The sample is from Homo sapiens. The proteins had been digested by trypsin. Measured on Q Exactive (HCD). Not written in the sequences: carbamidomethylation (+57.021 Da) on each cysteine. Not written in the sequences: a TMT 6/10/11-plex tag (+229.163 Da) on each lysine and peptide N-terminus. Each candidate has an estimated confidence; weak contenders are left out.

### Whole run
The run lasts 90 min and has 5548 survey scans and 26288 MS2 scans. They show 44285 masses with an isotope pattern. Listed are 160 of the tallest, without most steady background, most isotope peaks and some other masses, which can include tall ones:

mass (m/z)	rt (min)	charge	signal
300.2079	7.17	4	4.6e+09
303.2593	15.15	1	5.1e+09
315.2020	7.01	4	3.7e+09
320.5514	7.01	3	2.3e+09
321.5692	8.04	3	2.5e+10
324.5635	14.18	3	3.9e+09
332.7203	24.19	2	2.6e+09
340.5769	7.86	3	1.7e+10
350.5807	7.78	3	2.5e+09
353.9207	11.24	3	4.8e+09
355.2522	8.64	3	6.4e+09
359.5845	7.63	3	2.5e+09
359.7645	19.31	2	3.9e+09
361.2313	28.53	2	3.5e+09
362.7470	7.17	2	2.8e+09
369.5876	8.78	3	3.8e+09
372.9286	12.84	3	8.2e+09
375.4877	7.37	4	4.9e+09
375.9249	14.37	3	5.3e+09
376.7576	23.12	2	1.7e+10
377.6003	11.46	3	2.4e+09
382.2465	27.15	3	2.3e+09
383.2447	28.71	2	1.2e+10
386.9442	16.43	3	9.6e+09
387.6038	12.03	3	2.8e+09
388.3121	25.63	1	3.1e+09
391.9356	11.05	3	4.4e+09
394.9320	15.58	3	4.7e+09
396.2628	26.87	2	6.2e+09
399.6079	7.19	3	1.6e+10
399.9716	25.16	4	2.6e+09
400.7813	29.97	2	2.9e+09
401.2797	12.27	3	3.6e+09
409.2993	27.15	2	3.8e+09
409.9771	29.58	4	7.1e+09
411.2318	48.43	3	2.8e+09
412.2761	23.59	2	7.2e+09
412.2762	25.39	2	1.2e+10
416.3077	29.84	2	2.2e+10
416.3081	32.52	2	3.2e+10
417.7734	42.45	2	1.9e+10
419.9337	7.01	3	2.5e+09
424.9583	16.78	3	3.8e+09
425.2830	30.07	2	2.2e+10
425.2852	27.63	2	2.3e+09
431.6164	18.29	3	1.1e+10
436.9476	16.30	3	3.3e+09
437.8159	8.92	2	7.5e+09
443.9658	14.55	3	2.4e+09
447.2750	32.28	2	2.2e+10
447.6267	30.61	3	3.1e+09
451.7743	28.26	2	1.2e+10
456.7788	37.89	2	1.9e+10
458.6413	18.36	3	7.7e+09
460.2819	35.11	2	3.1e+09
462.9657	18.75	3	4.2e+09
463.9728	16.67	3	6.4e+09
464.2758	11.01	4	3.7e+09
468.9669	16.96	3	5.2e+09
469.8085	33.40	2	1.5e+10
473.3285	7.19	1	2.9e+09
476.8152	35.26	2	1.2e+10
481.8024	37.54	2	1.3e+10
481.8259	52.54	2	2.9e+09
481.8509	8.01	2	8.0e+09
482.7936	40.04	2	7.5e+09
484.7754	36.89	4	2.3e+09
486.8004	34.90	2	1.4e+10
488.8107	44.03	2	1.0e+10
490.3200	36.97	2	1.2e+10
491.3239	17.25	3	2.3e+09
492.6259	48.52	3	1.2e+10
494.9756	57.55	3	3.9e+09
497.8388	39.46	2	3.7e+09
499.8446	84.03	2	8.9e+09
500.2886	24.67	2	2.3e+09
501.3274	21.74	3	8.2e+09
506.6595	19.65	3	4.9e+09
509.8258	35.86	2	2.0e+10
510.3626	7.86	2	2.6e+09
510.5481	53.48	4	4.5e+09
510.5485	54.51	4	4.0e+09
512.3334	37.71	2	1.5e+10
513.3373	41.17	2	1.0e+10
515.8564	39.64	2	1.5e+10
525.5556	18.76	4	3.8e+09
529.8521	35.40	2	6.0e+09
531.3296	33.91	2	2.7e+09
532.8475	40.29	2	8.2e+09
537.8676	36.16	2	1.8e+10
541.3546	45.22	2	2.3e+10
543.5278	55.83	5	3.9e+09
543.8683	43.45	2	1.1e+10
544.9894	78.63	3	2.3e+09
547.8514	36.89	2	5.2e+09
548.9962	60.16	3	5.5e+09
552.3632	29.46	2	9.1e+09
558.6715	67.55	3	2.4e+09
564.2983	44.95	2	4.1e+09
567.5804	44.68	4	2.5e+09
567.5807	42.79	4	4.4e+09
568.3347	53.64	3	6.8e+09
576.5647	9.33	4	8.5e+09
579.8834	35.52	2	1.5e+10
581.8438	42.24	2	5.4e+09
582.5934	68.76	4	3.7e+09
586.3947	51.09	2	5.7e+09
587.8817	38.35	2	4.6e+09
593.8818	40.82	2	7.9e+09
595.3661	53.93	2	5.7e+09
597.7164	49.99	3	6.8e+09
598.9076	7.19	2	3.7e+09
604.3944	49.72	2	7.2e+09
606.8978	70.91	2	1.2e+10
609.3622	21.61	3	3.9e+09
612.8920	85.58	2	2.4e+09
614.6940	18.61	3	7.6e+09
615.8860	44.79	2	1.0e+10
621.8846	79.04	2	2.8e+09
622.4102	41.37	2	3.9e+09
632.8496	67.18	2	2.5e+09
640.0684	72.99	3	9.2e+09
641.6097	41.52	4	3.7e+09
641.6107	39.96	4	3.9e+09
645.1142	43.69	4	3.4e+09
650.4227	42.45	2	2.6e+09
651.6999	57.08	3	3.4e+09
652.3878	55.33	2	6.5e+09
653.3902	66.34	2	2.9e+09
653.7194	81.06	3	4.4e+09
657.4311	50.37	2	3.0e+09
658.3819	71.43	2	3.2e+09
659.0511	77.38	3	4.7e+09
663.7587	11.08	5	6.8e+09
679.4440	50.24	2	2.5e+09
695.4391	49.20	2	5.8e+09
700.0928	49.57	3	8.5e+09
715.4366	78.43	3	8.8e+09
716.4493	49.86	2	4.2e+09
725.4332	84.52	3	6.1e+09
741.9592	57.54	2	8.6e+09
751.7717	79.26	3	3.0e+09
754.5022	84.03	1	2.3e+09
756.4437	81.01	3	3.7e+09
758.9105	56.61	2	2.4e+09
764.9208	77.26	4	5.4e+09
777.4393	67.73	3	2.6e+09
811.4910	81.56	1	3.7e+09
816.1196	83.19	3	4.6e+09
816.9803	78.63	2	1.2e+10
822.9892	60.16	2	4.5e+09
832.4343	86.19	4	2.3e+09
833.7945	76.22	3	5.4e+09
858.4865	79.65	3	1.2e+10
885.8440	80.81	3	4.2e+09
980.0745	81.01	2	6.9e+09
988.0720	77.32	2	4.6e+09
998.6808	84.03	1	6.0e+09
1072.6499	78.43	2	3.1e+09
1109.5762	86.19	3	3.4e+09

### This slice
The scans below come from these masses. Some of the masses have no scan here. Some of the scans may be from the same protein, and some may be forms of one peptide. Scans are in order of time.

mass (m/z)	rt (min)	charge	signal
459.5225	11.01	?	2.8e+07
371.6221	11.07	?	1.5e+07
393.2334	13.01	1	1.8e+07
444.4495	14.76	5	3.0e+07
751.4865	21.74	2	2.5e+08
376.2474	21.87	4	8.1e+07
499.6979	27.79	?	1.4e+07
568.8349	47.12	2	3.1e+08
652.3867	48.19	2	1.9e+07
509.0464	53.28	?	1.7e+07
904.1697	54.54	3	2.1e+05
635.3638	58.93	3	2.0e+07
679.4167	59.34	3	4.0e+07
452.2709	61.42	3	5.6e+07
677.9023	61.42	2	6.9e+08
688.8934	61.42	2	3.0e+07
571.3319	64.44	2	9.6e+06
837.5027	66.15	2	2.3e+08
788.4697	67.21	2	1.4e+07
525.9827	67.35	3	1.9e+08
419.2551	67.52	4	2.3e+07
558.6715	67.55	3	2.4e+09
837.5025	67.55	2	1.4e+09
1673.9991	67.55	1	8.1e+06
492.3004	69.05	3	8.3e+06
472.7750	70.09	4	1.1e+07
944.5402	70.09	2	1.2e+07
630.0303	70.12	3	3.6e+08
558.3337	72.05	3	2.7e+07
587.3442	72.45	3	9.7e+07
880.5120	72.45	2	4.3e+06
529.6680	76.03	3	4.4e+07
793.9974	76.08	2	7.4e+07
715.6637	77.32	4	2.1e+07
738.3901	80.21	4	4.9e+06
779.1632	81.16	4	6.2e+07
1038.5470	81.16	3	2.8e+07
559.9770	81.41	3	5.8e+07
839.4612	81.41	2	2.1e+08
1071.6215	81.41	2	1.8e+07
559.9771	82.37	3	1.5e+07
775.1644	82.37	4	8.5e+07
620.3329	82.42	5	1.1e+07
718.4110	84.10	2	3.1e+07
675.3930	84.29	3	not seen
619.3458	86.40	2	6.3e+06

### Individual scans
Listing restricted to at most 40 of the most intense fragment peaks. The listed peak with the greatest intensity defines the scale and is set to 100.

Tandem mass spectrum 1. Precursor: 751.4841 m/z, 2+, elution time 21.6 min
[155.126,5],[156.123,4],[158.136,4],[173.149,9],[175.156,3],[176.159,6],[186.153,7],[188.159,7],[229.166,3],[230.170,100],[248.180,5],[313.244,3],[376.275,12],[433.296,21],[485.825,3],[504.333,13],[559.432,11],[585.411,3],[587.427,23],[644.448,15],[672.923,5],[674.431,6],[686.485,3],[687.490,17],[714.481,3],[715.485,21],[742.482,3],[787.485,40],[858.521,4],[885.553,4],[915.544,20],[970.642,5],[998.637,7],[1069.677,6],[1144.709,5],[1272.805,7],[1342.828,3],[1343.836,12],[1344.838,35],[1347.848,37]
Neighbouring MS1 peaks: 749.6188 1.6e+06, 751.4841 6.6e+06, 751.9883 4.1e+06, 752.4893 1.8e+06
Matched peaks:
intact tag 230.17
y6 787.49
b1 587.43
y2 433.30
b3 715.49
y8 915.54
a3 687.49
b2 644.45
y3 504.33
y1 376.28
a1 559.43
b6 998.64
b7 1069.68
a6 970.64
y7 858.52
b5 885.55
precursor-H2O++ 742.48
Interpretation: KGAP(+15.99)GLAGK 0.75 / something unlisted 0.25
Source protein: Collagen alpha-2(VI) chain (COL6A2, P12110), if the peptide is right

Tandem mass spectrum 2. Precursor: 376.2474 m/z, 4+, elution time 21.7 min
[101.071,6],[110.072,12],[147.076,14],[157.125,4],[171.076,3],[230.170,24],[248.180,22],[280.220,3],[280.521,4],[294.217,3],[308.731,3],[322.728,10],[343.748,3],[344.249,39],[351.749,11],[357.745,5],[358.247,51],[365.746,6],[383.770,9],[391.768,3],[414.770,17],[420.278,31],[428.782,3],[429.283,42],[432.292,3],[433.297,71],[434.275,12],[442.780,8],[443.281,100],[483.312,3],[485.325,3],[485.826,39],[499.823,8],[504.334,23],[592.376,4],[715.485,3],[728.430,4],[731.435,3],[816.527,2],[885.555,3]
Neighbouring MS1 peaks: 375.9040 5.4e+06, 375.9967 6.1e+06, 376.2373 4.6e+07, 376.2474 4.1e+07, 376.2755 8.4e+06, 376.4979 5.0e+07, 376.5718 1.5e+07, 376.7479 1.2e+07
Matched peaks:
b5++ 443.28
y2 433.30
b3++ 358.25
intact tag 230.17
y3 504.33
b4++ 414.77
b5-H2O++ 434.28
b2++ 322.73
b6++ 499.82
b3 715.49
b1++ 294.22
b5 885.56
internal-P(+15.99)G 171.08
Interpretation: KGAP(+15.99)GLAGK 0.90
Source protein: Collagen alpha-2(VI) chain (COL6A2, P12110)

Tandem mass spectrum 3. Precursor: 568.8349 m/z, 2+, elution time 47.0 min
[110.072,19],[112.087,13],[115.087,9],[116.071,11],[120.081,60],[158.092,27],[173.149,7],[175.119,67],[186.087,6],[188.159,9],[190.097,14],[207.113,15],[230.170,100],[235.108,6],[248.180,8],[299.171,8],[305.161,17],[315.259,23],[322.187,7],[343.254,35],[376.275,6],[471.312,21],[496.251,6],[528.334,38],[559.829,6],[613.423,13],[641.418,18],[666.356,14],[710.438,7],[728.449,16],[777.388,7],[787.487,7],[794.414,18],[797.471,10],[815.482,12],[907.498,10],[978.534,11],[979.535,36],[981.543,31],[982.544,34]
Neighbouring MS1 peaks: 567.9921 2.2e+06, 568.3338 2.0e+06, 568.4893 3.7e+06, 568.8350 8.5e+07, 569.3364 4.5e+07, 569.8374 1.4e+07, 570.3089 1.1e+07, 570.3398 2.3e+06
Matched peaks:
intact tag 230.17
y1 175.12
imm(F) 120.08
b3 528.33
b1 343.25
y1-NH3 158.09
a1 315.26
b2 471.31
y7 794.41
b4 641.42
y2-NH3 305.16
b5 728.45
internal-SF-CO 207.11
y6 666.36
imm(R-NH3) 112.09
a4 613.42
b6 815.48
b6-H2O 797.47
internal-QGI 299.17
y2 322.19
b5-H2O 710.44
a6 787.49
y7-NH3 777.39
y4 496.25
precursor-H2O++ 559.83
internal-QG 186.09
internal-SF 235.11
Interpretation: LQGISSFR 0.99
Source protein: Collagen alpha-2(VI) chain (COL6A2, P12110)

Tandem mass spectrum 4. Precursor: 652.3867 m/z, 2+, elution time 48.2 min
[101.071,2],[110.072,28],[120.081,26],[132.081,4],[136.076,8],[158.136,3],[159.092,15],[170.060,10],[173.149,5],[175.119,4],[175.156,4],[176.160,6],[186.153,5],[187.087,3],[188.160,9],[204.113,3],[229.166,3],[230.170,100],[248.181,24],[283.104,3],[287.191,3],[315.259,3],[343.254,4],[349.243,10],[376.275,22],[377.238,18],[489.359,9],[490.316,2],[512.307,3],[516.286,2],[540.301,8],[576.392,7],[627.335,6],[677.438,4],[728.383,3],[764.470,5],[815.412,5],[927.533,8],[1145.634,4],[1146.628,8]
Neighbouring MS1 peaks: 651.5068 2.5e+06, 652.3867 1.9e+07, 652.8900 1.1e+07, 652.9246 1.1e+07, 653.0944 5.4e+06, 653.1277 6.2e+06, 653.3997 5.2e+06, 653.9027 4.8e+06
Matched peaks:
intact tag 230.17
imm(F) 120.08
y1 376.28
b1 377.24
a1 349.24
y2 489.36
b2 540.30
imm(Y) 136.08
y6 927.53
y3 576.39
b3 627.34
b5 815.41
y5 764.47
y4 677.44
a2 512.31
b4 728.38
Interpretation: FYSTSLK 0.99
Source protein: Immunoglobulin heavy variable 2-70D (IGHV2-70D, A0A0C4DH43)

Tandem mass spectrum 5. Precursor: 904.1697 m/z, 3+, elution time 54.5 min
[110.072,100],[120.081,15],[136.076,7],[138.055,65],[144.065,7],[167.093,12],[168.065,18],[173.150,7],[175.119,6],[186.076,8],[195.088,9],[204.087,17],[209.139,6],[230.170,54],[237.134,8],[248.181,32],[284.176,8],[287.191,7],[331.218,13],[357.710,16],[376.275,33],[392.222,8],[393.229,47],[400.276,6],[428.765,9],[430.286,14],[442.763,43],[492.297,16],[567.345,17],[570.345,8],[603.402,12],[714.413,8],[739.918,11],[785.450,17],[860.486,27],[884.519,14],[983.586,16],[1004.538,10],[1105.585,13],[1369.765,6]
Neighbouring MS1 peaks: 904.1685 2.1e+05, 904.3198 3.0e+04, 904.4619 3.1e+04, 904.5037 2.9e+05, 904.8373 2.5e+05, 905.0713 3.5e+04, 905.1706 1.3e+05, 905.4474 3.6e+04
Matched peaks:
imm(H) 110.07
intact tag 230.17
b5++ 393.23
b6++ 442.76
y1 376.28
y6 860.49
b5 785.45
b3 567.35
b7 983.59
b4++ 357.71
b7++ 492.30
imm(F) 120.08
b6 884.52
b2 430.29
y9 1105.59
b1 331.22
y4 603.40
internal-GH-CO 167.09
y8 1004.54
internal-GH 195.09
b4 714.41
b3++ 284.18
internal-VH 237.13
internal-VH-CO 209.14
b11 1369.77
Interpretation: TVHFAVVITDGHVTGSPCGGIK 0.90
Source protein: Collagen alpha-2(VI) chain (COL6A2, P12110)

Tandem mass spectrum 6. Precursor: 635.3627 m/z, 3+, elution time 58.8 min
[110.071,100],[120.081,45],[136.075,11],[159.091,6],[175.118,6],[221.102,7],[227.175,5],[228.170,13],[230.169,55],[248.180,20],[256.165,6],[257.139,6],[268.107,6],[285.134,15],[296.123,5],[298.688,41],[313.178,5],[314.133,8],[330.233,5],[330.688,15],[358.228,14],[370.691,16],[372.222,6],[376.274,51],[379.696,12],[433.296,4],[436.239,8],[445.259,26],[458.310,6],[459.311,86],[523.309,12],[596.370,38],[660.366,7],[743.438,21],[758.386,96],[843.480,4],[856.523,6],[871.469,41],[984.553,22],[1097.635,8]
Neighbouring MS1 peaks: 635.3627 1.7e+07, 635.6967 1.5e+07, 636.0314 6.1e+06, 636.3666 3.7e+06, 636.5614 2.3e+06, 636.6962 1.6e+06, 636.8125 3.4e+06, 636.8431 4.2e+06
Matched peaks:
imm(H) 110.07
b5 758.39
y2-CH4SO 459.31
intact tag 230.17
y1 376.27
imm(F) 120.08
y3-CH4SO++ 298.69
b6 871.47
y3-CH4SO 596.37
b2 445.26
b7 984.55
y4-CH4SO 743.44
internal-FH 285.13
y3++ 330.69
b1 358.23
y2 523.31
internal-PTD 314.13
b8 1097.64
y3 660.37
y5-CH4SO 856.52
internal-FH-CO 257.14
internal-IL 227.18
a1 330.23
internal-PTD-H2O 296.12
a6 843.48
Interpretation: QSPTDILLFHM(+15.99)K 0.99
Source protein: Collagen alpha-2(VI) chain (COL6A2, P12110)

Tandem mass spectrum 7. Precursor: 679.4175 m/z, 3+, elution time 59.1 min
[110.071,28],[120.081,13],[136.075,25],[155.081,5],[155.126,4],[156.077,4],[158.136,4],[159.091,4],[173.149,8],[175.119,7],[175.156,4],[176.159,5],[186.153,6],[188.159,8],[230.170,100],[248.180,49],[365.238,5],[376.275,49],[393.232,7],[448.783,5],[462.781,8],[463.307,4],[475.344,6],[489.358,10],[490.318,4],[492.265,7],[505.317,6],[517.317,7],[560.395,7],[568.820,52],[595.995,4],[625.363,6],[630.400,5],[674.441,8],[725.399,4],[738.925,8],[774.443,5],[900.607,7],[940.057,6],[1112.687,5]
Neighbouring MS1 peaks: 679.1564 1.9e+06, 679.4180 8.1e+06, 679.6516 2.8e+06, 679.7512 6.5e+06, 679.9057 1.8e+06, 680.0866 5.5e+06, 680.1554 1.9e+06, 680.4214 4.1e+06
Matched peaks:
intact tag 230.17
b6++ 568.82
y1 376.28
imm(Y) 136.08
y2 489.36
b9++ 738.93
y4 674.44
b4++ 462.78
b1 393.23
y3 560.40
y6 900.61
b7++ 625.36
b10++ 774.44
a1 365.24
y8 1112.69
Interpretation: YSSKPDILNAIK 0.99
Source protein: Vitrin (VIT, Q6UXI7)

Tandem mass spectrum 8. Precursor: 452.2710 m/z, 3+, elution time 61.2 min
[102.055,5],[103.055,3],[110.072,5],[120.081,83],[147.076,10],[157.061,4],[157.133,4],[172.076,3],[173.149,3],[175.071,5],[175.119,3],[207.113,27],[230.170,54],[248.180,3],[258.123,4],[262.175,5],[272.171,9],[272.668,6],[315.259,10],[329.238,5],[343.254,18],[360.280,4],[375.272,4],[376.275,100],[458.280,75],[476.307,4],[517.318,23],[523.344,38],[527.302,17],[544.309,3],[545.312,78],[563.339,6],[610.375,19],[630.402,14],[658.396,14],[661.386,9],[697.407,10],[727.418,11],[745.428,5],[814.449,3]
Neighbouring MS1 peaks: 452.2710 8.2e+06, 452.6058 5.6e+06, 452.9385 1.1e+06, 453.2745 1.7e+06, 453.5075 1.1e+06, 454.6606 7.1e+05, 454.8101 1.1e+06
Matched peaks:
y1 376.28
imm(F) 120.08
b3 545.31
b2 458.28
intact tag 230.17
y2 523.34
a3 517.32
y3 610.38
b1 343.25
b3-H2O 527.30
a4 630.40
b4 658.40
b5-H2O 727.42
y4 697.41
a1 315.26
internal-SS-CO 147.08
y2++ 262.18
internal-SS 175.07
b5 745.43
internal-SS-H2O 157.06
b6-H2O 814.45
Interpretation: IDSLSSFK 0.99
Source protein: Collagen alpha-2(VI) chain (COL6A2, P12110)

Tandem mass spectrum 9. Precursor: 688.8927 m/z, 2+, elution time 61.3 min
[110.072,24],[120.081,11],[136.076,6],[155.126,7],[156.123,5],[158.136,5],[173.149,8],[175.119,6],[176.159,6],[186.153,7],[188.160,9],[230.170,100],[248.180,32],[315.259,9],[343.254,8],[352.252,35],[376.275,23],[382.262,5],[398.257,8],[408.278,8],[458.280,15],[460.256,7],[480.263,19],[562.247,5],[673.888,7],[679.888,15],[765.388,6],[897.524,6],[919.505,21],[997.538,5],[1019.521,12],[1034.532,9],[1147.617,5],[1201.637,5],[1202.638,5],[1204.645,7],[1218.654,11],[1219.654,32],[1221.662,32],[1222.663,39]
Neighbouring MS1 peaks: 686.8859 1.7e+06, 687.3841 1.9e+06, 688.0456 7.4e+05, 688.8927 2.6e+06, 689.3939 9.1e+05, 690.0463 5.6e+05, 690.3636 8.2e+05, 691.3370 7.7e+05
Matched peaks:
intact tag 230.17
y1 376.28
b2 480.26
precursor-H2O++ 679.89
imm(F) 120.08
a1 315.26
y7 1034.53
b1 343.25
y6 897.52
Interpretation: IDSLSSFK and a sodium ion in place of a proton (+21.982 Da), position not fixed by the fragments 0.40 / something unlisted 0.60
Source protein: Collagen alpha-2(VI) chain (COL6A2, P12110), if the peptide is right

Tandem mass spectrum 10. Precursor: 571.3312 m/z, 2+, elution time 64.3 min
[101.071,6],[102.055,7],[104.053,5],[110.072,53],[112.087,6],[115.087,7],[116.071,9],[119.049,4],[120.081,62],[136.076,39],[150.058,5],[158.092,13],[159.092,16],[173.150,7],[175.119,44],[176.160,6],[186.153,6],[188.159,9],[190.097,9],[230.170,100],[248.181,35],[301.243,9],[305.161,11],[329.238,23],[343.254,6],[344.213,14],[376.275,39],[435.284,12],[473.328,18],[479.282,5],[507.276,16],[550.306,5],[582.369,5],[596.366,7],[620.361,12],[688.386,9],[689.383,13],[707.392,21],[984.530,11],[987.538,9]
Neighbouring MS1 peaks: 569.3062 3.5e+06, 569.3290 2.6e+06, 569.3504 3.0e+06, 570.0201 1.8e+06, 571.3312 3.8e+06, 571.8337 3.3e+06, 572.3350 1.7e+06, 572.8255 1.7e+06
Matched peaks:
intact tag 230.17
imm(F) 120.08
y1 175.12
imm(Y) 136.08
b4 707.39
b2 507.28
b1 344.21
b4-H2O 689.38
y1-NH3 158.09
b3 620.36
y2-NH3 305.16
imm(R-NH3) 112.09
a2 479.28
Interpretation: NYLSIFR 0.98
Source protein: Calpain-1 catalytic subunit (CAPN1, P07384)

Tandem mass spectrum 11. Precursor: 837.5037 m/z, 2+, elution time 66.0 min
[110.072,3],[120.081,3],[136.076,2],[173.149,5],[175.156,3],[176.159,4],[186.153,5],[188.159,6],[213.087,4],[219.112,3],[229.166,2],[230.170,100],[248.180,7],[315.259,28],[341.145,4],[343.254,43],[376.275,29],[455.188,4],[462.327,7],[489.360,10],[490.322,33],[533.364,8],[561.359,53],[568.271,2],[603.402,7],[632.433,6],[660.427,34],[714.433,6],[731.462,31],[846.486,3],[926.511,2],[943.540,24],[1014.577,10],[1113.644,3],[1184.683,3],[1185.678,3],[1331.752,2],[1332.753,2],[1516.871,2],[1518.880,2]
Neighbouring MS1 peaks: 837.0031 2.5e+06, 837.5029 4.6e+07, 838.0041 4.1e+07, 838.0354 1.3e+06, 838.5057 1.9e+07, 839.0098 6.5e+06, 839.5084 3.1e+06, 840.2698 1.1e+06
Matched peaks:
intact tag 230.17
b3 561.36
b1 343.25
b4 660.43
b2 490.32
b5 731.46
y1 376.28
a1 315.26
y6 943.54
y2 489.36
y7 1014.58
a3 533.36
y3 603.40
a2 462.33
a4 632.43
y4-H2O 714.43
internal-PNQ(+0.98) 341.15
internal-PNQ(+0.98)N 455.19
y8 1113.64
imm(F) 120.08
y5 846.49
internal-FA 219.11
y9 iso1 1185.68
y9 1184.68
y6-NH3 926.51
y10 iso1 1332.75
y10 1331.75
internal-PNQ(+0.98)NL 568.27
Interpretation: LFAVAPNQ(+0.98)NLK 0.60 / LFAVAPN(+0.98)QNLK 0.40
Positional isomers that this scan does not fully resolve.
Source protein: Collagen alpha-2(VI) chain (COL6A2, P12110)

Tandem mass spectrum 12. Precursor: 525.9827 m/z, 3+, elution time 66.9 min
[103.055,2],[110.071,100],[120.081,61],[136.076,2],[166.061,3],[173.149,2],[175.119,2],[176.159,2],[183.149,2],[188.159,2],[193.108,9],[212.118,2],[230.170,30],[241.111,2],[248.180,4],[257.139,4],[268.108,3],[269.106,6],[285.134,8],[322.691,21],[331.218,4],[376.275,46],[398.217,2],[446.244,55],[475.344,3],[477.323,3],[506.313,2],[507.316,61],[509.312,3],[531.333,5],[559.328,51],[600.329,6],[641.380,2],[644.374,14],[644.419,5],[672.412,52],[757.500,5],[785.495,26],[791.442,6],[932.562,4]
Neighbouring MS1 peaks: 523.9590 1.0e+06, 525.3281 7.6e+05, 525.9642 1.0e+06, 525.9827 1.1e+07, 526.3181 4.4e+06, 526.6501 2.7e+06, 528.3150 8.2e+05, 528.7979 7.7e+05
Matched peaks:
imm(H) 110.07
imm(F) 120.08
y2 507.32
b2 446.24
b4 672.41
b3 559.33
y1 376.28
intact tag 230.17
b5 785.50
y3++ 322.69
y3 644.37
internal-FH 285.13
y4 791.44
internal-HM 269.11
a3 531.33
a4 644.42
a5 757.50
internal-FH-CO 257.14
b6 932.56
b1 331.22
y6++ 509.31
internal-LFH 398.22
internal-HM-CO 241.11
Interpretation: TDILLFHMK 0.99
Source protein: Collagen alpha-2(VI) chain (COL6A2, P12110)

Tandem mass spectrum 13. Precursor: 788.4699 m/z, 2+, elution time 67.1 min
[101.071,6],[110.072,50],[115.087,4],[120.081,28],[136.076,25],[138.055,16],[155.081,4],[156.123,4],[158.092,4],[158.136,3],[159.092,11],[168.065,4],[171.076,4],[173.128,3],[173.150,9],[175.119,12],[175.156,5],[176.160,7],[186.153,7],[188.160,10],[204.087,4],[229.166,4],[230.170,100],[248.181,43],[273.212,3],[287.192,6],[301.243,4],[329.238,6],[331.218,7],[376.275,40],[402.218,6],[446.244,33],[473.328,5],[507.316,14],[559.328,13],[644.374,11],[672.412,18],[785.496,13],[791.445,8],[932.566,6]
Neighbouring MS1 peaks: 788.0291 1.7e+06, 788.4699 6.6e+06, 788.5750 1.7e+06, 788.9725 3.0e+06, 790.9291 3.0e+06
The same neutral mass as scan 12, at another charge and at about the same time. The peaks in common include scan 12's b3, b4, b5, b6, y1, y2, y3 and y4.
Matched peaks:
intact tag 230.17
imm(H) 110.07
y1 376.28
b2 446.24
imm(F) 120.08
b4 672.41
y2 507.32
b5 785.50
b3 559.33
y3 644.37
y4 791.45
b1 331.22
b6 932.57
Interpretation: TDILLFHMK 0.99
Source protein: Collagen alpha-2(VI) chain (COL6A2, P12110)

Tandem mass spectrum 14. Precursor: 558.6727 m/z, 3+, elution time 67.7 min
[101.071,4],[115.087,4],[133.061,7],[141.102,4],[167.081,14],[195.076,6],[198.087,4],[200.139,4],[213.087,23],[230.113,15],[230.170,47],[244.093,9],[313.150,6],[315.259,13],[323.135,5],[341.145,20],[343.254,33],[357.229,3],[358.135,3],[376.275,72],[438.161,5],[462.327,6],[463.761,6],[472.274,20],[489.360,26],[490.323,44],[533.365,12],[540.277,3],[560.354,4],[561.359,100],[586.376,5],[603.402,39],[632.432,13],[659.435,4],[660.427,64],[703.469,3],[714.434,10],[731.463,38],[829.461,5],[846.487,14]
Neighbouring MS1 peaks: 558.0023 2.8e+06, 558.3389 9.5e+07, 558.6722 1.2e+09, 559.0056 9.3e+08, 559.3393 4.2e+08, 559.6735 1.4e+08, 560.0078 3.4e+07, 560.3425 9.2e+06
Matched peaks:
b3 561.36
y1 376.28
b4 660.43
intact tag 230.17
b2 490.32
y3 603.40
b5 731.46
b1 343.25
y2 489.36
internal-PNQ(+0.98) 341.15
y6++ 472.27
y5 846.49
a1 315.26
a4 632.43
a3 533.37
y4-H2O 714.43
internal-NQ(+0.98) 244.09
a2 462.33
y6-NH3++ 463.76
y3-NH3 586.38
y5-NH3 829.46
a5 703.47
internal-NQ(+0.98)N 358.14
Interpretation: LFAVAPNQ(+0.98)NLK 0.95
Source protein: Collagen alpha-2(VI) chain (COL6A2, P12110)

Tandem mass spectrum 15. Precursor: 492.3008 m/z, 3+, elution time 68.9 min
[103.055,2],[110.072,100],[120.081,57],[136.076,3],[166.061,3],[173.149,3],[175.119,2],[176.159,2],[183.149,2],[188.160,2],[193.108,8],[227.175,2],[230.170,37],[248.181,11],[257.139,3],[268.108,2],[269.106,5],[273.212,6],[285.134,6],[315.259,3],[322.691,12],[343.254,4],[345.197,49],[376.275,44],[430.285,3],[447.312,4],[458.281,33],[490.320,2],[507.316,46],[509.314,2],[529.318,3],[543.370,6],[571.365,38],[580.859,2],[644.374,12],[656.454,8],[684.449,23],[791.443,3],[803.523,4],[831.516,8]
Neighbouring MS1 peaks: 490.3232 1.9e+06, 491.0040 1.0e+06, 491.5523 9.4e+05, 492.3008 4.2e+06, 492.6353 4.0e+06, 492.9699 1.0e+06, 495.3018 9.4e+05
Against scan 13, this peptide measures about 101.04 Da lighter. Shared peaks include that scan's y1, y2, y3 and y4. Shifted by that mass: scan 13's b2 to 345.20 (b1 here), b3 to 458.28 (b2 here), b4 to 571.37 (b3 here), b5 to 684.45 (b4 here), b6 to 831.52 (b5 here).
Matched peaks:
imm(H) 110.07
imm(F) 120.08
b1 345.20
y2 507.32
y1 376.28
b3 571.37
intact tag 230.17
b2 458.28
b4 684.45
y3++ 322.69
y3 644.37
b5 831.52
a4 656.45
a3 543.37
internal-FH 285.13
internal-HM 269.11
a5 803.52
a2 430.29
internal-FH-CO 257.14
y4 791.44
y6++ 509.31
internal-IL 227.18
Interpretation: DILLFHMK 0.99
Source protein: Collagen alpha-2(VI) chain (COL6A2, P12110)

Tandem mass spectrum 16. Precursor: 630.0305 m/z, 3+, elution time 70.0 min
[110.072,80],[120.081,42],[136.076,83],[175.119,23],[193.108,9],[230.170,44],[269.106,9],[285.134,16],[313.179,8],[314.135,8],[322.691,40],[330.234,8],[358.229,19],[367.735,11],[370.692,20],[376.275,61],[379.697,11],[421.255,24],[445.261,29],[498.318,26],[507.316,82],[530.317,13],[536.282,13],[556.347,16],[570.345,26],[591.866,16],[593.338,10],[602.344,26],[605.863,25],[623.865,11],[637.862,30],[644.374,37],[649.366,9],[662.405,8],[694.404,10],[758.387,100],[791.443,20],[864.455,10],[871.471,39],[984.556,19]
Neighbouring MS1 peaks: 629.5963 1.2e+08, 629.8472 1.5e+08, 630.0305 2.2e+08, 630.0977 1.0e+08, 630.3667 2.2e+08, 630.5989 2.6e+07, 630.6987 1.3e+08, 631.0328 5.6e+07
Compared with scan 6, this peptide measures about 16.00 Da lighter. Shared peaks include scan 6's b1, b2, b5, b6, b7 and y1. Moved by the same mass, divided by the ion's charge: that scan's y2 to 507.32, y3 to 644.37, y3++ to 322.69.
Matched peaks:
b5 758.39
y2 507.32
imm(H) 110.07
y1 376.28
intact tag 230.17
imm(F) 120.08
y3++ 322.69
b6 871.47
y3 644.37
b2 445.26
y4 791.44
b7 984.56
b1 358.23
internal-FH 285.13
internal-HM 269.11
a1 330.23
internal-PTD 314.14
Interpretation: QSPTDILLFHMK 0.99
Source protein: Collagen alpha-2(VI) chain (COL6A2, P12110)

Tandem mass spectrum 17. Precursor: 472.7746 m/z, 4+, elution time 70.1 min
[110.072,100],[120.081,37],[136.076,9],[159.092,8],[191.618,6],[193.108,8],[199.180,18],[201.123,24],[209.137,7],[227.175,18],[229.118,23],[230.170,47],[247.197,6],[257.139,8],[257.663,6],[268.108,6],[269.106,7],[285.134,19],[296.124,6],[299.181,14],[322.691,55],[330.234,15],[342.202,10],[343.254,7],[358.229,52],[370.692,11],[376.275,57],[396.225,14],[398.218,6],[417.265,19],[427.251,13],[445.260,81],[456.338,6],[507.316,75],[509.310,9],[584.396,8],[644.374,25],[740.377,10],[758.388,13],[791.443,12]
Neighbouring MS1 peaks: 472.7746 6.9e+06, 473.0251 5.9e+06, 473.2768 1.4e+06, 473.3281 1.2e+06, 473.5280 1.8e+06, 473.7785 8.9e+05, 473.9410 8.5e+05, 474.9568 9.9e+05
The same neutral mass as scan 16, at another charge and at about the same time. Recurring here: scan 16's b1, b2, b5, y1, y2, y3, y3++ and y4.
Matched peaks:
imm(H) 110.07
b2 445.26
y2 507.32
y1 376.28
y3++ 322.69
b1 358.23
intact tag 230.17
imm(F) 120.08
y3 644.37
internal-DI-CO 201.12
internal-DI 229.12
internal-FH 285.13
a2 417.27
internal-IL 227.18
internal-IL-CO 199.18
a1 330.23
y4++ 396.23
b5 758.39
b2-H2O 427.25
y4 791.44
internal-DIL 342.20
b5-H2O 740.38
y6++ 509.31
internal-FH-CO 257.14
internal-HM 269.11
internal-LFH 398.22
Interpretation: QSPTDILLFHMK 0.99
Source protein: Collagen alpha-2(VI) chain (COL6A2, P12110)

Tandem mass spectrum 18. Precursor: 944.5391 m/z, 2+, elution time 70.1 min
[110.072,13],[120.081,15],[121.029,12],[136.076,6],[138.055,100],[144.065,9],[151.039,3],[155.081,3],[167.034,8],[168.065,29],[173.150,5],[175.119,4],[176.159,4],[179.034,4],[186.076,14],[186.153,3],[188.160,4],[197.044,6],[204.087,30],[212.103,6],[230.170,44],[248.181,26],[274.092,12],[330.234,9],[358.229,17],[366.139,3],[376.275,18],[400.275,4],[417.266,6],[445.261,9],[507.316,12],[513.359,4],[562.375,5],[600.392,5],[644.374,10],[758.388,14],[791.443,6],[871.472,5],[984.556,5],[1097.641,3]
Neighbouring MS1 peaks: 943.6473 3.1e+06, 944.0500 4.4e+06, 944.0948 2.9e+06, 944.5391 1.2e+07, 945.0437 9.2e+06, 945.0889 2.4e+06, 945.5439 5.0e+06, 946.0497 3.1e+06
Same neutral mass as scan 17, in a different charge state and at about the same time. Shared peaks include scan 17's b1, b2, b5, y1, y2, y3 and y4.
Matched peaks:
intact tag 230.17
y1 376.28
b1 358.23
imm(F) 120.08
b5 758.39
imm(H) 110.07
y2 507.32
y3 644.37
b2 445.26
a1 330.23
y4 791.44
a2 417.27
b7 984.56
b6 871.47
b8 1097.64
Interpretation: QSPTDILLFHMK 0.99
Source protein: Collagen alpha-2(VI) chain (COL6A2, P12110)

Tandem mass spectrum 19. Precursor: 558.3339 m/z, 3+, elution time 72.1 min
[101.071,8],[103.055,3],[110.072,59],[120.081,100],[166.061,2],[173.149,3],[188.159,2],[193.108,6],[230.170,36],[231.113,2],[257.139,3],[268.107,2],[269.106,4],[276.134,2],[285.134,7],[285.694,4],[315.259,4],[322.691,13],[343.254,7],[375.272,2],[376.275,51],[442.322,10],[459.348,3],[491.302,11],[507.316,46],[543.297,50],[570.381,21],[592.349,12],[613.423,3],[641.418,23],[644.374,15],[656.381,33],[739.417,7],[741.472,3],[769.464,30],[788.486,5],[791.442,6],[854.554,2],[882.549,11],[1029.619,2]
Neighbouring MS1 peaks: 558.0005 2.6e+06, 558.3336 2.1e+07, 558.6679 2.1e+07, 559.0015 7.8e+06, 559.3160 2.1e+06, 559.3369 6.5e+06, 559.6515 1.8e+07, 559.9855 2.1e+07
Compared with scan 12, this peptide measures about 97.05 Da heavier. Recurring here: that scan's y1, y2, y3, y3++ and y4. Moved by the same mass: that scan's b2 to 543.30 (b3 here), b3 to 656.38 (b4 here), b4 to 769.46 (b5 here), b5 to 882.55 (b6 here), b6 to 1029.62 (b7 here).
Matched peaks:
imm(F) 120.08
imm(H) 110.07
y1 376.28
b3 543.30
y2 507.32
intact tag 230.17
b4 656.38
b5 769.46
y3 644.37
y3++ 322.69
b6 882.55
internal-FH 285.13
y4 791.44
internal-HM 269.11
a5 741.47
internal-FH-CO 257.14
b7 1029.62
a6 854.55
Interpretation: PTDILLFHMK 0.99
Source protein: Collagen alpha-2(VI) chain (COL6A2, P12110)

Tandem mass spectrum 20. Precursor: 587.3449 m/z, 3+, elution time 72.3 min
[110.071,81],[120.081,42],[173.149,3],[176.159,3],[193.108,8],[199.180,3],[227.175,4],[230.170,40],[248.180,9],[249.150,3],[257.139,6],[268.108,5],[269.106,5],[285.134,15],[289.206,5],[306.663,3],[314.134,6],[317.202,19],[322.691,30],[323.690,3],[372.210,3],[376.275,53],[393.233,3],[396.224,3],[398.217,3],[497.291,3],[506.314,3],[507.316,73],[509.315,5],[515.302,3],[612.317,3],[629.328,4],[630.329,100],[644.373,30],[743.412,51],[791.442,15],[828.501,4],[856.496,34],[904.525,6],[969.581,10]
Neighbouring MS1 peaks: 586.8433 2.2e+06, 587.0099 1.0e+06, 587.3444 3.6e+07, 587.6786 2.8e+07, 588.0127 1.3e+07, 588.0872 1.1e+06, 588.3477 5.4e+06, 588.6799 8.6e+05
Against scan 19, this peptide measures about 87.03 Da heavier. Recurring here: that scan's y1, y2, y3, y3++ and y4. Moved by the same mass: scan 19's b3 to 630.33 (b4 here), b4 to 743.41 (b5 here), b5 to 856.50 (b6 here), b6 to 969.58 (b7 here).
Matched peaks:
b4 630.33
imm(H) 110.07
y2 507.32
y1 376.28
b5 743.41
imm(F) 120.08
intact tag 230.17
b6 856.50
y3++ 322.69
y3 644.37
b1 317.20
internal-FH 285.13
y4 791.44
b7 969.58
internal-PTD 314.13
internal-FH-CO 257.14
y5 904.53
internal-HM 269.11
a1 289.21
internal-IL 227.18
a6 828.50
y4++ 396.22
internal-LFH 398.22
internal-IL-CO 199.18
b4-H2O 612.32
b3-H2O 497.29
b3 515.30
Interpretation: SPTDILLFHMK 0.99
Source protein: Collagen alpha-2(VI) chain (COL6A2, P12110)

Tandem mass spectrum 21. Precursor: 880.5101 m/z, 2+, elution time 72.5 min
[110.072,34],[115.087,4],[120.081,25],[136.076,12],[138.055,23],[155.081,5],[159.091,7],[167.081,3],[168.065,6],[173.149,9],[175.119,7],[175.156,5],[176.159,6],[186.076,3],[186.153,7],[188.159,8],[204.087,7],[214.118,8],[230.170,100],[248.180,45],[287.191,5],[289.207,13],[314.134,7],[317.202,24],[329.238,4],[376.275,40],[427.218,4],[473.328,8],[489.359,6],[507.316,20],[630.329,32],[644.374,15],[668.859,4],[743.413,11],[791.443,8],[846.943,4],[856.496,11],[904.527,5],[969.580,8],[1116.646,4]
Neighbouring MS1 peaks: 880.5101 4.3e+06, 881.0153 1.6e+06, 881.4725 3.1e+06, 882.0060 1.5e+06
The same neutral mass as scan 20, in a different charge state and at about the same time. The peaks in common include that scan's b5, b6, b7, y1, y2, y3, y4 and y5.
Matched peaks:
intact tag 230.17
y1 376.28
imm(H) 110.07
b4 630.33
imm(F) 120.08
b1 317.20
y2 507.32
y3 644.37
a1 289.21
b6 856.50
b5 743.41
y4 791.44
b7 969.58
internal-PTD 314.13
y5 904.53
b8 1116.65
internal-PTDI 427.22
Interpretation: SPTDILLFHMK 0.99
Source protein: Collagen alpha-2(VI) chain (COL6A2, P12110)

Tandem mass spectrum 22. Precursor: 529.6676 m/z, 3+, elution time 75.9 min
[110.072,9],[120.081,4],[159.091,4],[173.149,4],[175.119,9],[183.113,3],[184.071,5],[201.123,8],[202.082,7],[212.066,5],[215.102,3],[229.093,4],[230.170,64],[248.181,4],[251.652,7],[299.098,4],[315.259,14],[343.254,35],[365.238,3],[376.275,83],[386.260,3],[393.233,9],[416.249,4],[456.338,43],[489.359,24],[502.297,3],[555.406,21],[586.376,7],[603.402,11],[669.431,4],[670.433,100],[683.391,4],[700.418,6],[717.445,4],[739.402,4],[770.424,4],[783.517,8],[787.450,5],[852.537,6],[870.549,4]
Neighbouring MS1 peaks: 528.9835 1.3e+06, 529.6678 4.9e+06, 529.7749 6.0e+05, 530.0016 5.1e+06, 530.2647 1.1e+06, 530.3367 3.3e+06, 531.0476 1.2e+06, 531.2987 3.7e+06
Matched peaks:
b4 670.43
y1 376.28
intact tag 230.17
b2 456.34
b1 343.25
y2 489.36
b3 555.41
a1 315.26
y3 603.40
internal-IS 201.12
b5 783.52
internal-SN 202.08
y3-NH3 586.38
y4-NH3 700.42
b6-H2O 852.54
internal-SN-H2O 184.07
y5-NH3 787.45
y4 717.45
internal-NN 229.09
b6 870.55
internal-IS-H2O 183.11
internal-VD 215.10
Interpretation: ILVDISNNLK 0.99
Source protein: Metalloreductase STEAP4 (STEAP4, Q687X5)

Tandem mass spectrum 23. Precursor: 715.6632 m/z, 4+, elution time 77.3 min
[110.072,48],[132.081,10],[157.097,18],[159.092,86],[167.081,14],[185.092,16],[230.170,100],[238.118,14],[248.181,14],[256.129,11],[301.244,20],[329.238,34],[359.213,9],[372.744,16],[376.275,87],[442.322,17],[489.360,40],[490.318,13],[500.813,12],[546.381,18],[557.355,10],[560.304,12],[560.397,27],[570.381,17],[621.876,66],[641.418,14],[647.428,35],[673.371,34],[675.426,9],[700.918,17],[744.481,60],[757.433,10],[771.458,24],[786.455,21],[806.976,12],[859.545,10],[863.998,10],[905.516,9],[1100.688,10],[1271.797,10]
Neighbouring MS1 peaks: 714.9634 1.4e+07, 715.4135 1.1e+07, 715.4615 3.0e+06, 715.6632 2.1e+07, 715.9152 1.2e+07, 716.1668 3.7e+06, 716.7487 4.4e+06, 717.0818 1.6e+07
Matched peaks:
intact tag 230.17
y1 376.28
imm(W) 159.09
b7++ 621.88
y5 744.48
y2 489.36
y4 647.43
y3 560.40
b9++ 771.46
internal-PS-CO 157.10
internal-PS 185.09
y5++ 372.74
internal-PS-H2O 167.08
internal-PSA-H2O 238.12
b10++ 806.98
b5++ 500.81
internal-PSA 256.13
b6++ 557.36
b12++ 864.00
b1 359.21
b13-H2O++ 905.52
Interpretation: EAVKNLEWIAGGTWTPSALK picked at isotope +1 0.99
Source protein: Collagen alpha-2(VI) chain (COL6A2, P12110)

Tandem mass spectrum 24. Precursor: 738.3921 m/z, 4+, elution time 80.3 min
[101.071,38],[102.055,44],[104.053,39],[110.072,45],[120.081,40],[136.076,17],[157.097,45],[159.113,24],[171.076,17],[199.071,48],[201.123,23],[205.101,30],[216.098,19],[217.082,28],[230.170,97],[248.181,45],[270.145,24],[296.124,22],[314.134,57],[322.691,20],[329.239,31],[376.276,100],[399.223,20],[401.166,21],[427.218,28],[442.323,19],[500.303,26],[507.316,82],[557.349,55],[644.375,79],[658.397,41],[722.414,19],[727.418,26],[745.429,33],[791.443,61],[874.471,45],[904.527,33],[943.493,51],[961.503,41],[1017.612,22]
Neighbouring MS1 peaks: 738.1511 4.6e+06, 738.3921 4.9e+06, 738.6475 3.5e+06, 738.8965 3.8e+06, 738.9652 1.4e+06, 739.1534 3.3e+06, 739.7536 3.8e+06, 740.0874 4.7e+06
Compared with scan 16, the neutral mass is about 1062.47 Da heavier. Recurring here: that scan's y1, y2, y3, y3++ and y4.
Matched peaks:
y1 376.28
intact tag 230.17
y2 507.32
y3 644.38
y4 791.44
internal-PTD 314.13
b3 557.35
b7-H2O 943.49
internal-DT-H2O 199.07
b6 874.47
imm(H) 110.07
imm(E) 102.06
b4 658.40
b7 961.50
imm(F) 120.08
imm(M) 104.05
imm(Q) 101.07
y5 904.53
b5 745.43
b1 329.24
internal-PTDI 427.22
internal-DT 217.08
b5-H2O 727.42
internal-VT 201.12
internal-PTD-H2O 296.12
y6 1017.61
internal-SPTD 401.17
y3++ 322.69
b2 442.32
y10++ 722.41
internal-QS 216.10
Interpretation: VLDTSESVTMQSPTDILLFHMK 0.90
Source protein: Collagen alpha-2(VI) chain (COL6A2, P12110)

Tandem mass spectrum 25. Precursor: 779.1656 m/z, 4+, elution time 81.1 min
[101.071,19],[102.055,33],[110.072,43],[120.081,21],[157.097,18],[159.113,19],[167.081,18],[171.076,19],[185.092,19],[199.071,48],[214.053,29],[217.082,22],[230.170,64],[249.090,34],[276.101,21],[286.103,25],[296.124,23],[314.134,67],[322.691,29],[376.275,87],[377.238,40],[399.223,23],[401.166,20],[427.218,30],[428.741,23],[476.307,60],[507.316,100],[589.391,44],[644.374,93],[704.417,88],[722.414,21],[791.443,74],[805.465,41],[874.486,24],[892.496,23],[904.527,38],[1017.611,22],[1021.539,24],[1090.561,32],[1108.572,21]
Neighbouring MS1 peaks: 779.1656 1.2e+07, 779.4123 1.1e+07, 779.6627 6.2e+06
Against scan 24, this peptide measures about 163.09 Da heavier. Recurring here: that scan's y1, y2, y3, y3++, y4, y5, y6 and y10++.
Matched peaks:
y2 507.32
y3 644.37
b4 704.42
y1 376.28
y4 791.44
internal-PTD 314.13
intact tag 230.17
b2 476.31
internal-DT-H2O 199.07
b3 589.39
imm(H) 110.07
b5 805.47
b1 377.24
y5 904.53
internal-TM(+15.99) 249.09
imm(E) 102.06
b8-H2O 1090.56
internal-PTDI 427.22
y3++ 322.69
b7 1021.54
b6-H2O 874.49
b6 892.50
internal-PTD-H2O 296.12
internal-DT 217.08
y6 1017.61
b8 1108.57
y10++ 722.41
imm(F) 120.08
internal-M(+15.99)Q 276.10
internal-SPTD 401.17
imm(Q) 101.07
internal-SP 185.09
internal-SP-H2O 167.08
internal-SP-CO 157.10
Interpretation: FVLDTSESVTM(+15.99)QSPTDILLFHMK 0.98
Source protein: Collagen alpha-2(VI) chain (COL6A2, P12110)

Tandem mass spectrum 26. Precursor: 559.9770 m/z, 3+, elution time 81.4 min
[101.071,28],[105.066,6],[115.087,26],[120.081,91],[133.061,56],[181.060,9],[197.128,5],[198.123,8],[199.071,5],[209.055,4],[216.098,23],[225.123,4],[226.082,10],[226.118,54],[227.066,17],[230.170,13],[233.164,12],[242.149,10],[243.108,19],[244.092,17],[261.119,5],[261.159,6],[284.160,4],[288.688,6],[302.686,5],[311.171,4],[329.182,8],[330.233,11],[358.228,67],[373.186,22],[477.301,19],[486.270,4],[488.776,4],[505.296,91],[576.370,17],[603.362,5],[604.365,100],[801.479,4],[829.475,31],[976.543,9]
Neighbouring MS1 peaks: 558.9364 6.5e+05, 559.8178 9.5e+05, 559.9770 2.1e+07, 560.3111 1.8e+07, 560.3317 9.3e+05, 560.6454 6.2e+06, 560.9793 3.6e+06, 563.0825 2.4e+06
Matched peaks:
b3 604.37
imm(F) 120.08
b2 505.30
b1 358.23
y1 133.06
internal-PQ 226.12
b5 829.48
imm(Q) 101.07
internal-SQ 216.10
internal-PQF 373.19
y2-H2O 243.11
a2 477.30
a3 576.37
y2-NH3 244.09
intact tag 230.17
internal-FI-CO 233.16
a1 330.23
internal-QL 242.15
b6 976.54
internal-ISQ 329.18
internal-PQ-CO 198.12
internal-FI 261.16
y2 261.12
internal-VP 197.13
internal-PQFI 486.27
internal-ISQ-H2O 311.17
a5 801.48
Interpretation: QFVPQFISQLQN 0.99
Source protein: Collagen alpha-2(VI) chain (COL6A2, P12110)

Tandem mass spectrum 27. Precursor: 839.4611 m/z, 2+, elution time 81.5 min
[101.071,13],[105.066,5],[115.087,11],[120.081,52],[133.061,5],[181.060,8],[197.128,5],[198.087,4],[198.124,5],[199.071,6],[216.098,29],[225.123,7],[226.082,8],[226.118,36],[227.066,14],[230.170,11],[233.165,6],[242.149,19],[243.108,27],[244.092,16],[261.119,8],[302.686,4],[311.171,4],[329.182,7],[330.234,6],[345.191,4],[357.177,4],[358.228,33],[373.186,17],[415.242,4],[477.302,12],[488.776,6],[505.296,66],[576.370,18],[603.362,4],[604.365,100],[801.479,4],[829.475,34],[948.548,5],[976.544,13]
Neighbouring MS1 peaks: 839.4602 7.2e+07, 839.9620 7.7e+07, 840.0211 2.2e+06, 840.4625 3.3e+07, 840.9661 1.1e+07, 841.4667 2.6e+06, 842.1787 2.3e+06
The same neutral mass as scan 26, at another charge and at about the same time. The peaks in common include scan 26's b1, b2, b3, b5, b6, y1 and y2.
Matched peaks:
b3 604.37
b2 505.30
imm(F) 120.08
internal-PQ 226.12
b5 829.48
b1 358.23
internal-SQ 216.10
y2-H2O 243.11
internal-QL 242.15
a3 576.37
internal-PQF 373.19
y2-NH3 244.09
b6 976.54
imm(Q) 101.07
a2 477.30
intact tag 230.17
y2 261.12
internal-ISQ 329.18
a1 330.23
a6 948.55
internal-VP 197.13
y1 133.06
internal-PQ-CO 198.12
y3-NH3 357.18
a5 801.48
internal-ISQ-H2O 311.17
internal-SQ-H2O 198.09
Interpretation: QFVPQFISQLQN 0.99
Source protein: Collagen alpha-2(VI) chain (COL6A2, P12110)

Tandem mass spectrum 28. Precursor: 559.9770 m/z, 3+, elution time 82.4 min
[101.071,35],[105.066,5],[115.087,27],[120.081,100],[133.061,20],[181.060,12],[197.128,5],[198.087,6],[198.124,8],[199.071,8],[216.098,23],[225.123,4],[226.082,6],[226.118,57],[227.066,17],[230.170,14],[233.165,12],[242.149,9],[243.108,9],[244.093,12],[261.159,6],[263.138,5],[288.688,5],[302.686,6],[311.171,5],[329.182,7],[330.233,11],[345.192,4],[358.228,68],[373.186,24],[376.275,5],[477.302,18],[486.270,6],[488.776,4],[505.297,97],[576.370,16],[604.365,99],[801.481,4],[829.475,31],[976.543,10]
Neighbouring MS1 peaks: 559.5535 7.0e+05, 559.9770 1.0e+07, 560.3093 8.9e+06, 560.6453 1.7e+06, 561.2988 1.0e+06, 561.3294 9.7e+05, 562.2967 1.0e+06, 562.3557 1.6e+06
Same precursor as scan 26. The peaks in common include scan 26's b1, b2, b3, b5, b6 and y1.
Matched peaks:
imm(F) 120.08
b3 604.37
b2 505.30
b1 358.23
internal-PQ 226.12
imm(Q) 101.07
b5 829.48
internal-PQF 373.19
internal-SQ 216.10
y1 133.06
a2 477.30
a3 576.37
intact tag 230.17
y2-NH3 244.09
internal-FI-CO 233.17
a1 330.23
b6 976.54
y2-H2O 243.11
internal-QL 242.15
internal-PQ-CO 198.12
internal-ISQ 329.18
internal-SQ-H2O 198.09
internal-FI 261.16
internal-PQFI 486.27
internal-VP 197.13
internal-ISQ-H2O 311.17
a5 801.48
Interpretation: QFVPQFISQLQN 0.99
Source protein: Collagen alpha-2(VI) chain (COL6A2, P12110)

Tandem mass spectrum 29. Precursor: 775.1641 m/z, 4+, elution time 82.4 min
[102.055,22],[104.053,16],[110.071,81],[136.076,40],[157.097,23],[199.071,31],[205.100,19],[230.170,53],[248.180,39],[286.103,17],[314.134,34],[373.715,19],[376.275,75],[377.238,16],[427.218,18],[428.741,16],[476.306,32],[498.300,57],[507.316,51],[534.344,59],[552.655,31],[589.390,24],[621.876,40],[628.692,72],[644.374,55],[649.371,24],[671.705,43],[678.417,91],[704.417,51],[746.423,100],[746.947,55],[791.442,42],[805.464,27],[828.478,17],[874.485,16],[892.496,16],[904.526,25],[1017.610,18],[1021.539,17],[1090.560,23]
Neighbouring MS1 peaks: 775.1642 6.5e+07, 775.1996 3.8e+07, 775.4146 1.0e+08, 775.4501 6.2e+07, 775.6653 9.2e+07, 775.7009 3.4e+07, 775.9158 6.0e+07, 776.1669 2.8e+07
Relative to scan 25, this peptide measures about 16.01 Da lighter. Shared peaks include scan 25's b6, b7, y1, y2, y3, y4, y5 and y6.
Matched peaks:
imm(H) 110.07
y1 376.28
y3 644.37
intact tag 230.17
b4 704.42
y2 507.32
y4 791.44
internal-PTD 314.13
b2 476.31
b5 805.46
y5 904.53
b3 589.39
b8-H2O 1090.56
imm(E) 102.06
internal-PTDI 427.22
y6 1017.61
b7 1021.54
b6-H2O 874.49
b6 892.50
imm(M) 104.05
b1 377.24
Interpretation: FVLDTSESVTMQSPTDILLFHMK 0.99
Source protein: Collagen alpha-2(VI) chain (COL6A2, P12110)

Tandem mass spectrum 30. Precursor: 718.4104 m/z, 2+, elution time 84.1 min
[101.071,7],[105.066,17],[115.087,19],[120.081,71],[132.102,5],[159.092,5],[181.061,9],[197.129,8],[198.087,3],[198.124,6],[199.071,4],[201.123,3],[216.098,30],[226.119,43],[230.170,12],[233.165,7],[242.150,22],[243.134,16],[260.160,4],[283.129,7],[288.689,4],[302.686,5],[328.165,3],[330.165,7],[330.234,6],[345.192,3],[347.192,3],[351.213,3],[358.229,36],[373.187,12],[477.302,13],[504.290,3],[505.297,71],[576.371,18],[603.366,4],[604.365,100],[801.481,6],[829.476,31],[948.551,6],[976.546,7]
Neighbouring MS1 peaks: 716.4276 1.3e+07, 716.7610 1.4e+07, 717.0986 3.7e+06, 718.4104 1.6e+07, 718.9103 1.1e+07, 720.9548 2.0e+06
Relative to scan 27, the neutral mass is about 242.10 Da lighter. The peaks in common include that scan's b1, b2, b3, b5 and b6.
Matched peaks:
b3 604.37
b2 505.30
imm(F) 120.08
internal-PQ 226.12
b1 358.23
b5 829.48
internal-SQ 216.10
y2-H2O 242.15
a3 576.37
y2-NH3 243.13
a2 477.30
intact tag 230.17
internal-PQF 373.19
internal-VP 197.13
imm(Q) 101.07
b6 976.55
y3-NH3 330.17
a1 330.23
a5 801.48
a6 948.55
internal-PQ-CO 198.12
y1 132.10
y2 260.16
internal-IS 201.12
y3 347.19
internal-SQ-H2O 198.09
Interpretation: QFVPQFISQL 0.99
Source protein: Collagen alpha-2(VI) chain (COL6A2, P12110)

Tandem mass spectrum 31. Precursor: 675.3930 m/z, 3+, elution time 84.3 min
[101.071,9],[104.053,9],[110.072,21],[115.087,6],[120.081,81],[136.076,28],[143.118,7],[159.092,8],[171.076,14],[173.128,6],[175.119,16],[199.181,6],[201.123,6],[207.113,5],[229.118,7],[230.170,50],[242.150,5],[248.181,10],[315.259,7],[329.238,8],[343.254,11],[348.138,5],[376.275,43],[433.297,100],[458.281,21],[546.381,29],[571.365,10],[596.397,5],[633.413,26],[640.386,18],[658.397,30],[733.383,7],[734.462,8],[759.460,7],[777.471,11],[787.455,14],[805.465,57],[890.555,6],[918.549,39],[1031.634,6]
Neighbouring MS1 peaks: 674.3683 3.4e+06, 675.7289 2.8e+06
Matched peaks:
y2 433.30
imm(F) 120.08
b5 805.47
intact tag 230.17
y1 376.28
b6 918.55
b4 658.40
y3 546.38
y4 633.41
b2 458.28
b4-H2O 640.39
b5-H2O 787.46
b1 343.25
a5 777.47
b3 571.37
y5 734.46
a1 315.26
internal-DL 229.12
b7 1031.63
a6 890.56
internal-LS 201.12
internal-LS-CO 173.13
Interpretation: IDLSFLIDGSTSIGK 0.99
Source protein: Vitrin (VIT, Q6UXI7)

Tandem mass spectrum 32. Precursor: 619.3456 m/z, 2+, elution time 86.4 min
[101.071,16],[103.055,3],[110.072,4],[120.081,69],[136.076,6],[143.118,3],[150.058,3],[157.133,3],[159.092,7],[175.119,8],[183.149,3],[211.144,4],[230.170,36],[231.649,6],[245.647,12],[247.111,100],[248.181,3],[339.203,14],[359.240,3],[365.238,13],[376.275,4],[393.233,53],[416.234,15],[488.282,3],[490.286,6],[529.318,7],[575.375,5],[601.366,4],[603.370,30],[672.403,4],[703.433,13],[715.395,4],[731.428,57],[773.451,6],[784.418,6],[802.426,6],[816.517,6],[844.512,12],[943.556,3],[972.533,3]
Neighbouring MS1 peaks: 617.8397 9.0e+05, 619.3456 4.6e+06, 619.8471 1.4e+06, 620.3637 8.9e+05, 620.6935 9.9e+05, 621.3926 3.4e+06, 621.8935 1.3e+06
Matched peaks:
y2 247.11
imm(F) 120.08
b4 731.43
b1 393.23
intact tag 230.17
b3 603.37
imm(Q) 101.07
internal-PLQ 339.20
a1 365.24
a4 703.43
b5 844.51
b2 490.29
a5 816.52
imm(Y) 136.08
a3 575.38
internal-PL 211.14
y1 150.06
internal-PL-CO 183.15
Interpretation: YPLQLFPM 0.99
Source protein: Metalloreductase STEAP4 (STEAP4, Q687X5)

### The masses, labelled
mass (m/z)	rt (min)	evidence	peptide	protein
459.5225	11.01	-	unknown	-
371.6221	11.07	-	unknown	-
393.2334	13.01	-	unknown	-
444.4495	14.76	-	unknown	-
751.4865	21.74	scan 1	KGAP(+15.99)GLAGK (uncertain)	COL6A2, if the peptide is right
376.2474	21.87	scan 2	KGAP(+15.99)GLAGK	COL6A2
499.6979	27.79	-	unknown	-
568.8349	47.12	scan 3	LQGISSFR	COL6A2
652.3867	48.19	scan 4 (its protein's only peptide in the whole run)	FYSTSLK	IGHV2-70D (rests on one peptide)
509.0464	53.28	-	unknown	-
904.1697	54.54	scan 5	TVHFAVVITDGHVTGSPCGGIK	COL6A2
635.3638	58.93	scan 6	QSPTDILLFHM(+15.99)K	COL6A2
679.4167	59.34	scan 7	YSSKPDILNAIK	VIT
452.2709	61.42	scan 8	IDSLSSFK	COL6A2
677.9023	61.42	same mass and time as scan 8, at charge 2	IDSLSSFK	COL6A2
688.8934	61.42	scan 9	IDSLSSFK with a sodium ion in place of a proton (+21.982 Da); the site is not settled (only a guess)	COL6A2, if the peptide is right
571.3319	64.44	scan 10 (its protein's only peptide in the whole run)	NYLSIFR	CAPN1 (rests on one peptide)
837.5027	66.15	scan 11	LFAVAPNQ(+0.98)NLK (site uncertain)	COL6A2
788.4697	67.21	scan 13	TDILLFHMK	COL6A2
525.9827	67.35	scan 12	TDILLFHMK	COL6A2
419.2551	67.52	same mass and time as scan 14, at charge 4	LFAVAPNQ(+0.98)NLK	COL6A2
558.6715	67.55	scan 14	LFAVAPNQ(+0.98)NLK	COL6A2
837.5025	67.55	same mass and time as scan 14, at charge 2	LFAVAPNQ(+0.98)NLK	COL6A2
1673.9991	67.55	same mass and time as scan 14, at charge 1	LFAVAPNQ(+0.98)NLK	COL6A2
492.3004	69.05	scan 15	DILLFHMK	COL6A2
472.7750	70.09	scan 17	QSPTDILLFHMK	COL6A2
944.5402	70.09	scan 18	QSPTDILLFHMK	COL6A2
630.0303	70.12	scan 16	QSPTDILLFHMK	COL6A2
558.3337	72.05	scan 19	PTDILLFHMK	COL6A2
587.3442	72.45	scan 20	SPTDILLFHMK	COL6A2
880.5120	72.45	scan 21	SPTDILLFHMK	COL6A2
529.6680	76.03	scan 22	ILVDISNNLK	STEAP4
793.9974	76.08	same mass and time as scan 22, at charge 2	ILVDISNNLK	STEAP4
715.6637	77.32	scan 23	EAVKNLEWIAGGTWTPSALK picked at isotope +1	COL6A2
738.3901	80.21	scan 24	VLDTSESVTMQSPTDILLFHMK	COL6A2
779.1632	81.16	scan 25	FVLDTSESVTM(+15.99)QSPTDILLFHMK	COL6A2
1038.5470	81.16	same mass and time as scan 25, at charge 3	FVLDTSESVTM(+15.99)QSPTDILLFHMK	COL6A2
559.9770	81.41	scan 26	QFVPQFISQLQN	COL6A2
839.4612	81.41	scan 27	QFVPQFISQLQN	COL6A2
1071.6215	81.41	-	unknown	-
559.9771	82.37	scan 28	QFVPQFISQLQN	COL6A2
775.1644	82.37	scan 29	FVLDTSESVTMQSPTDILLFHMK	COL6A2
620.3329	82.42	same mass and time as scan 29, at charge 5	FVLDTSESVTMQSPTDILLFHMK	COL6A2
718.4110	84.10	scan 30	QFVPQFISQL	COL6A2
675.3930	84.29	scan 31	IDLSFLIDGSTSIGK	VIT
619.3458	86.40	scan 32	YPLQLFPM	STEAP4

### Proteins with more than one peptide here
- Scans 2, 3, 5, 6, 8, 11, 12, 13, 14, 15, 16, 17, 18, 19, 20, 21, 23, 24, 25, 26, 27, 28, 29 and 30: 15 peptides of Collagen alpha-2(VI) chain (COL6A2, P12110). These scans cover residues 49-83, 122-129, 153-174, 187-197, 318-326 and 681-708 of its 1019 residues. Scans 1 and 9 may belong here too.
- Scans 7 and 31: 2 peptides of Vitrin (VIT, Q6UXI7). These scans cover residues 292-306 and 552-563 of its 678 residues.
- Scans 22 and 32: 2 peptides of Metalloreductase STEAP4 (STEAP4, Q687X5). These scans cover residues 100-109 and 192-199 of its 459 residues.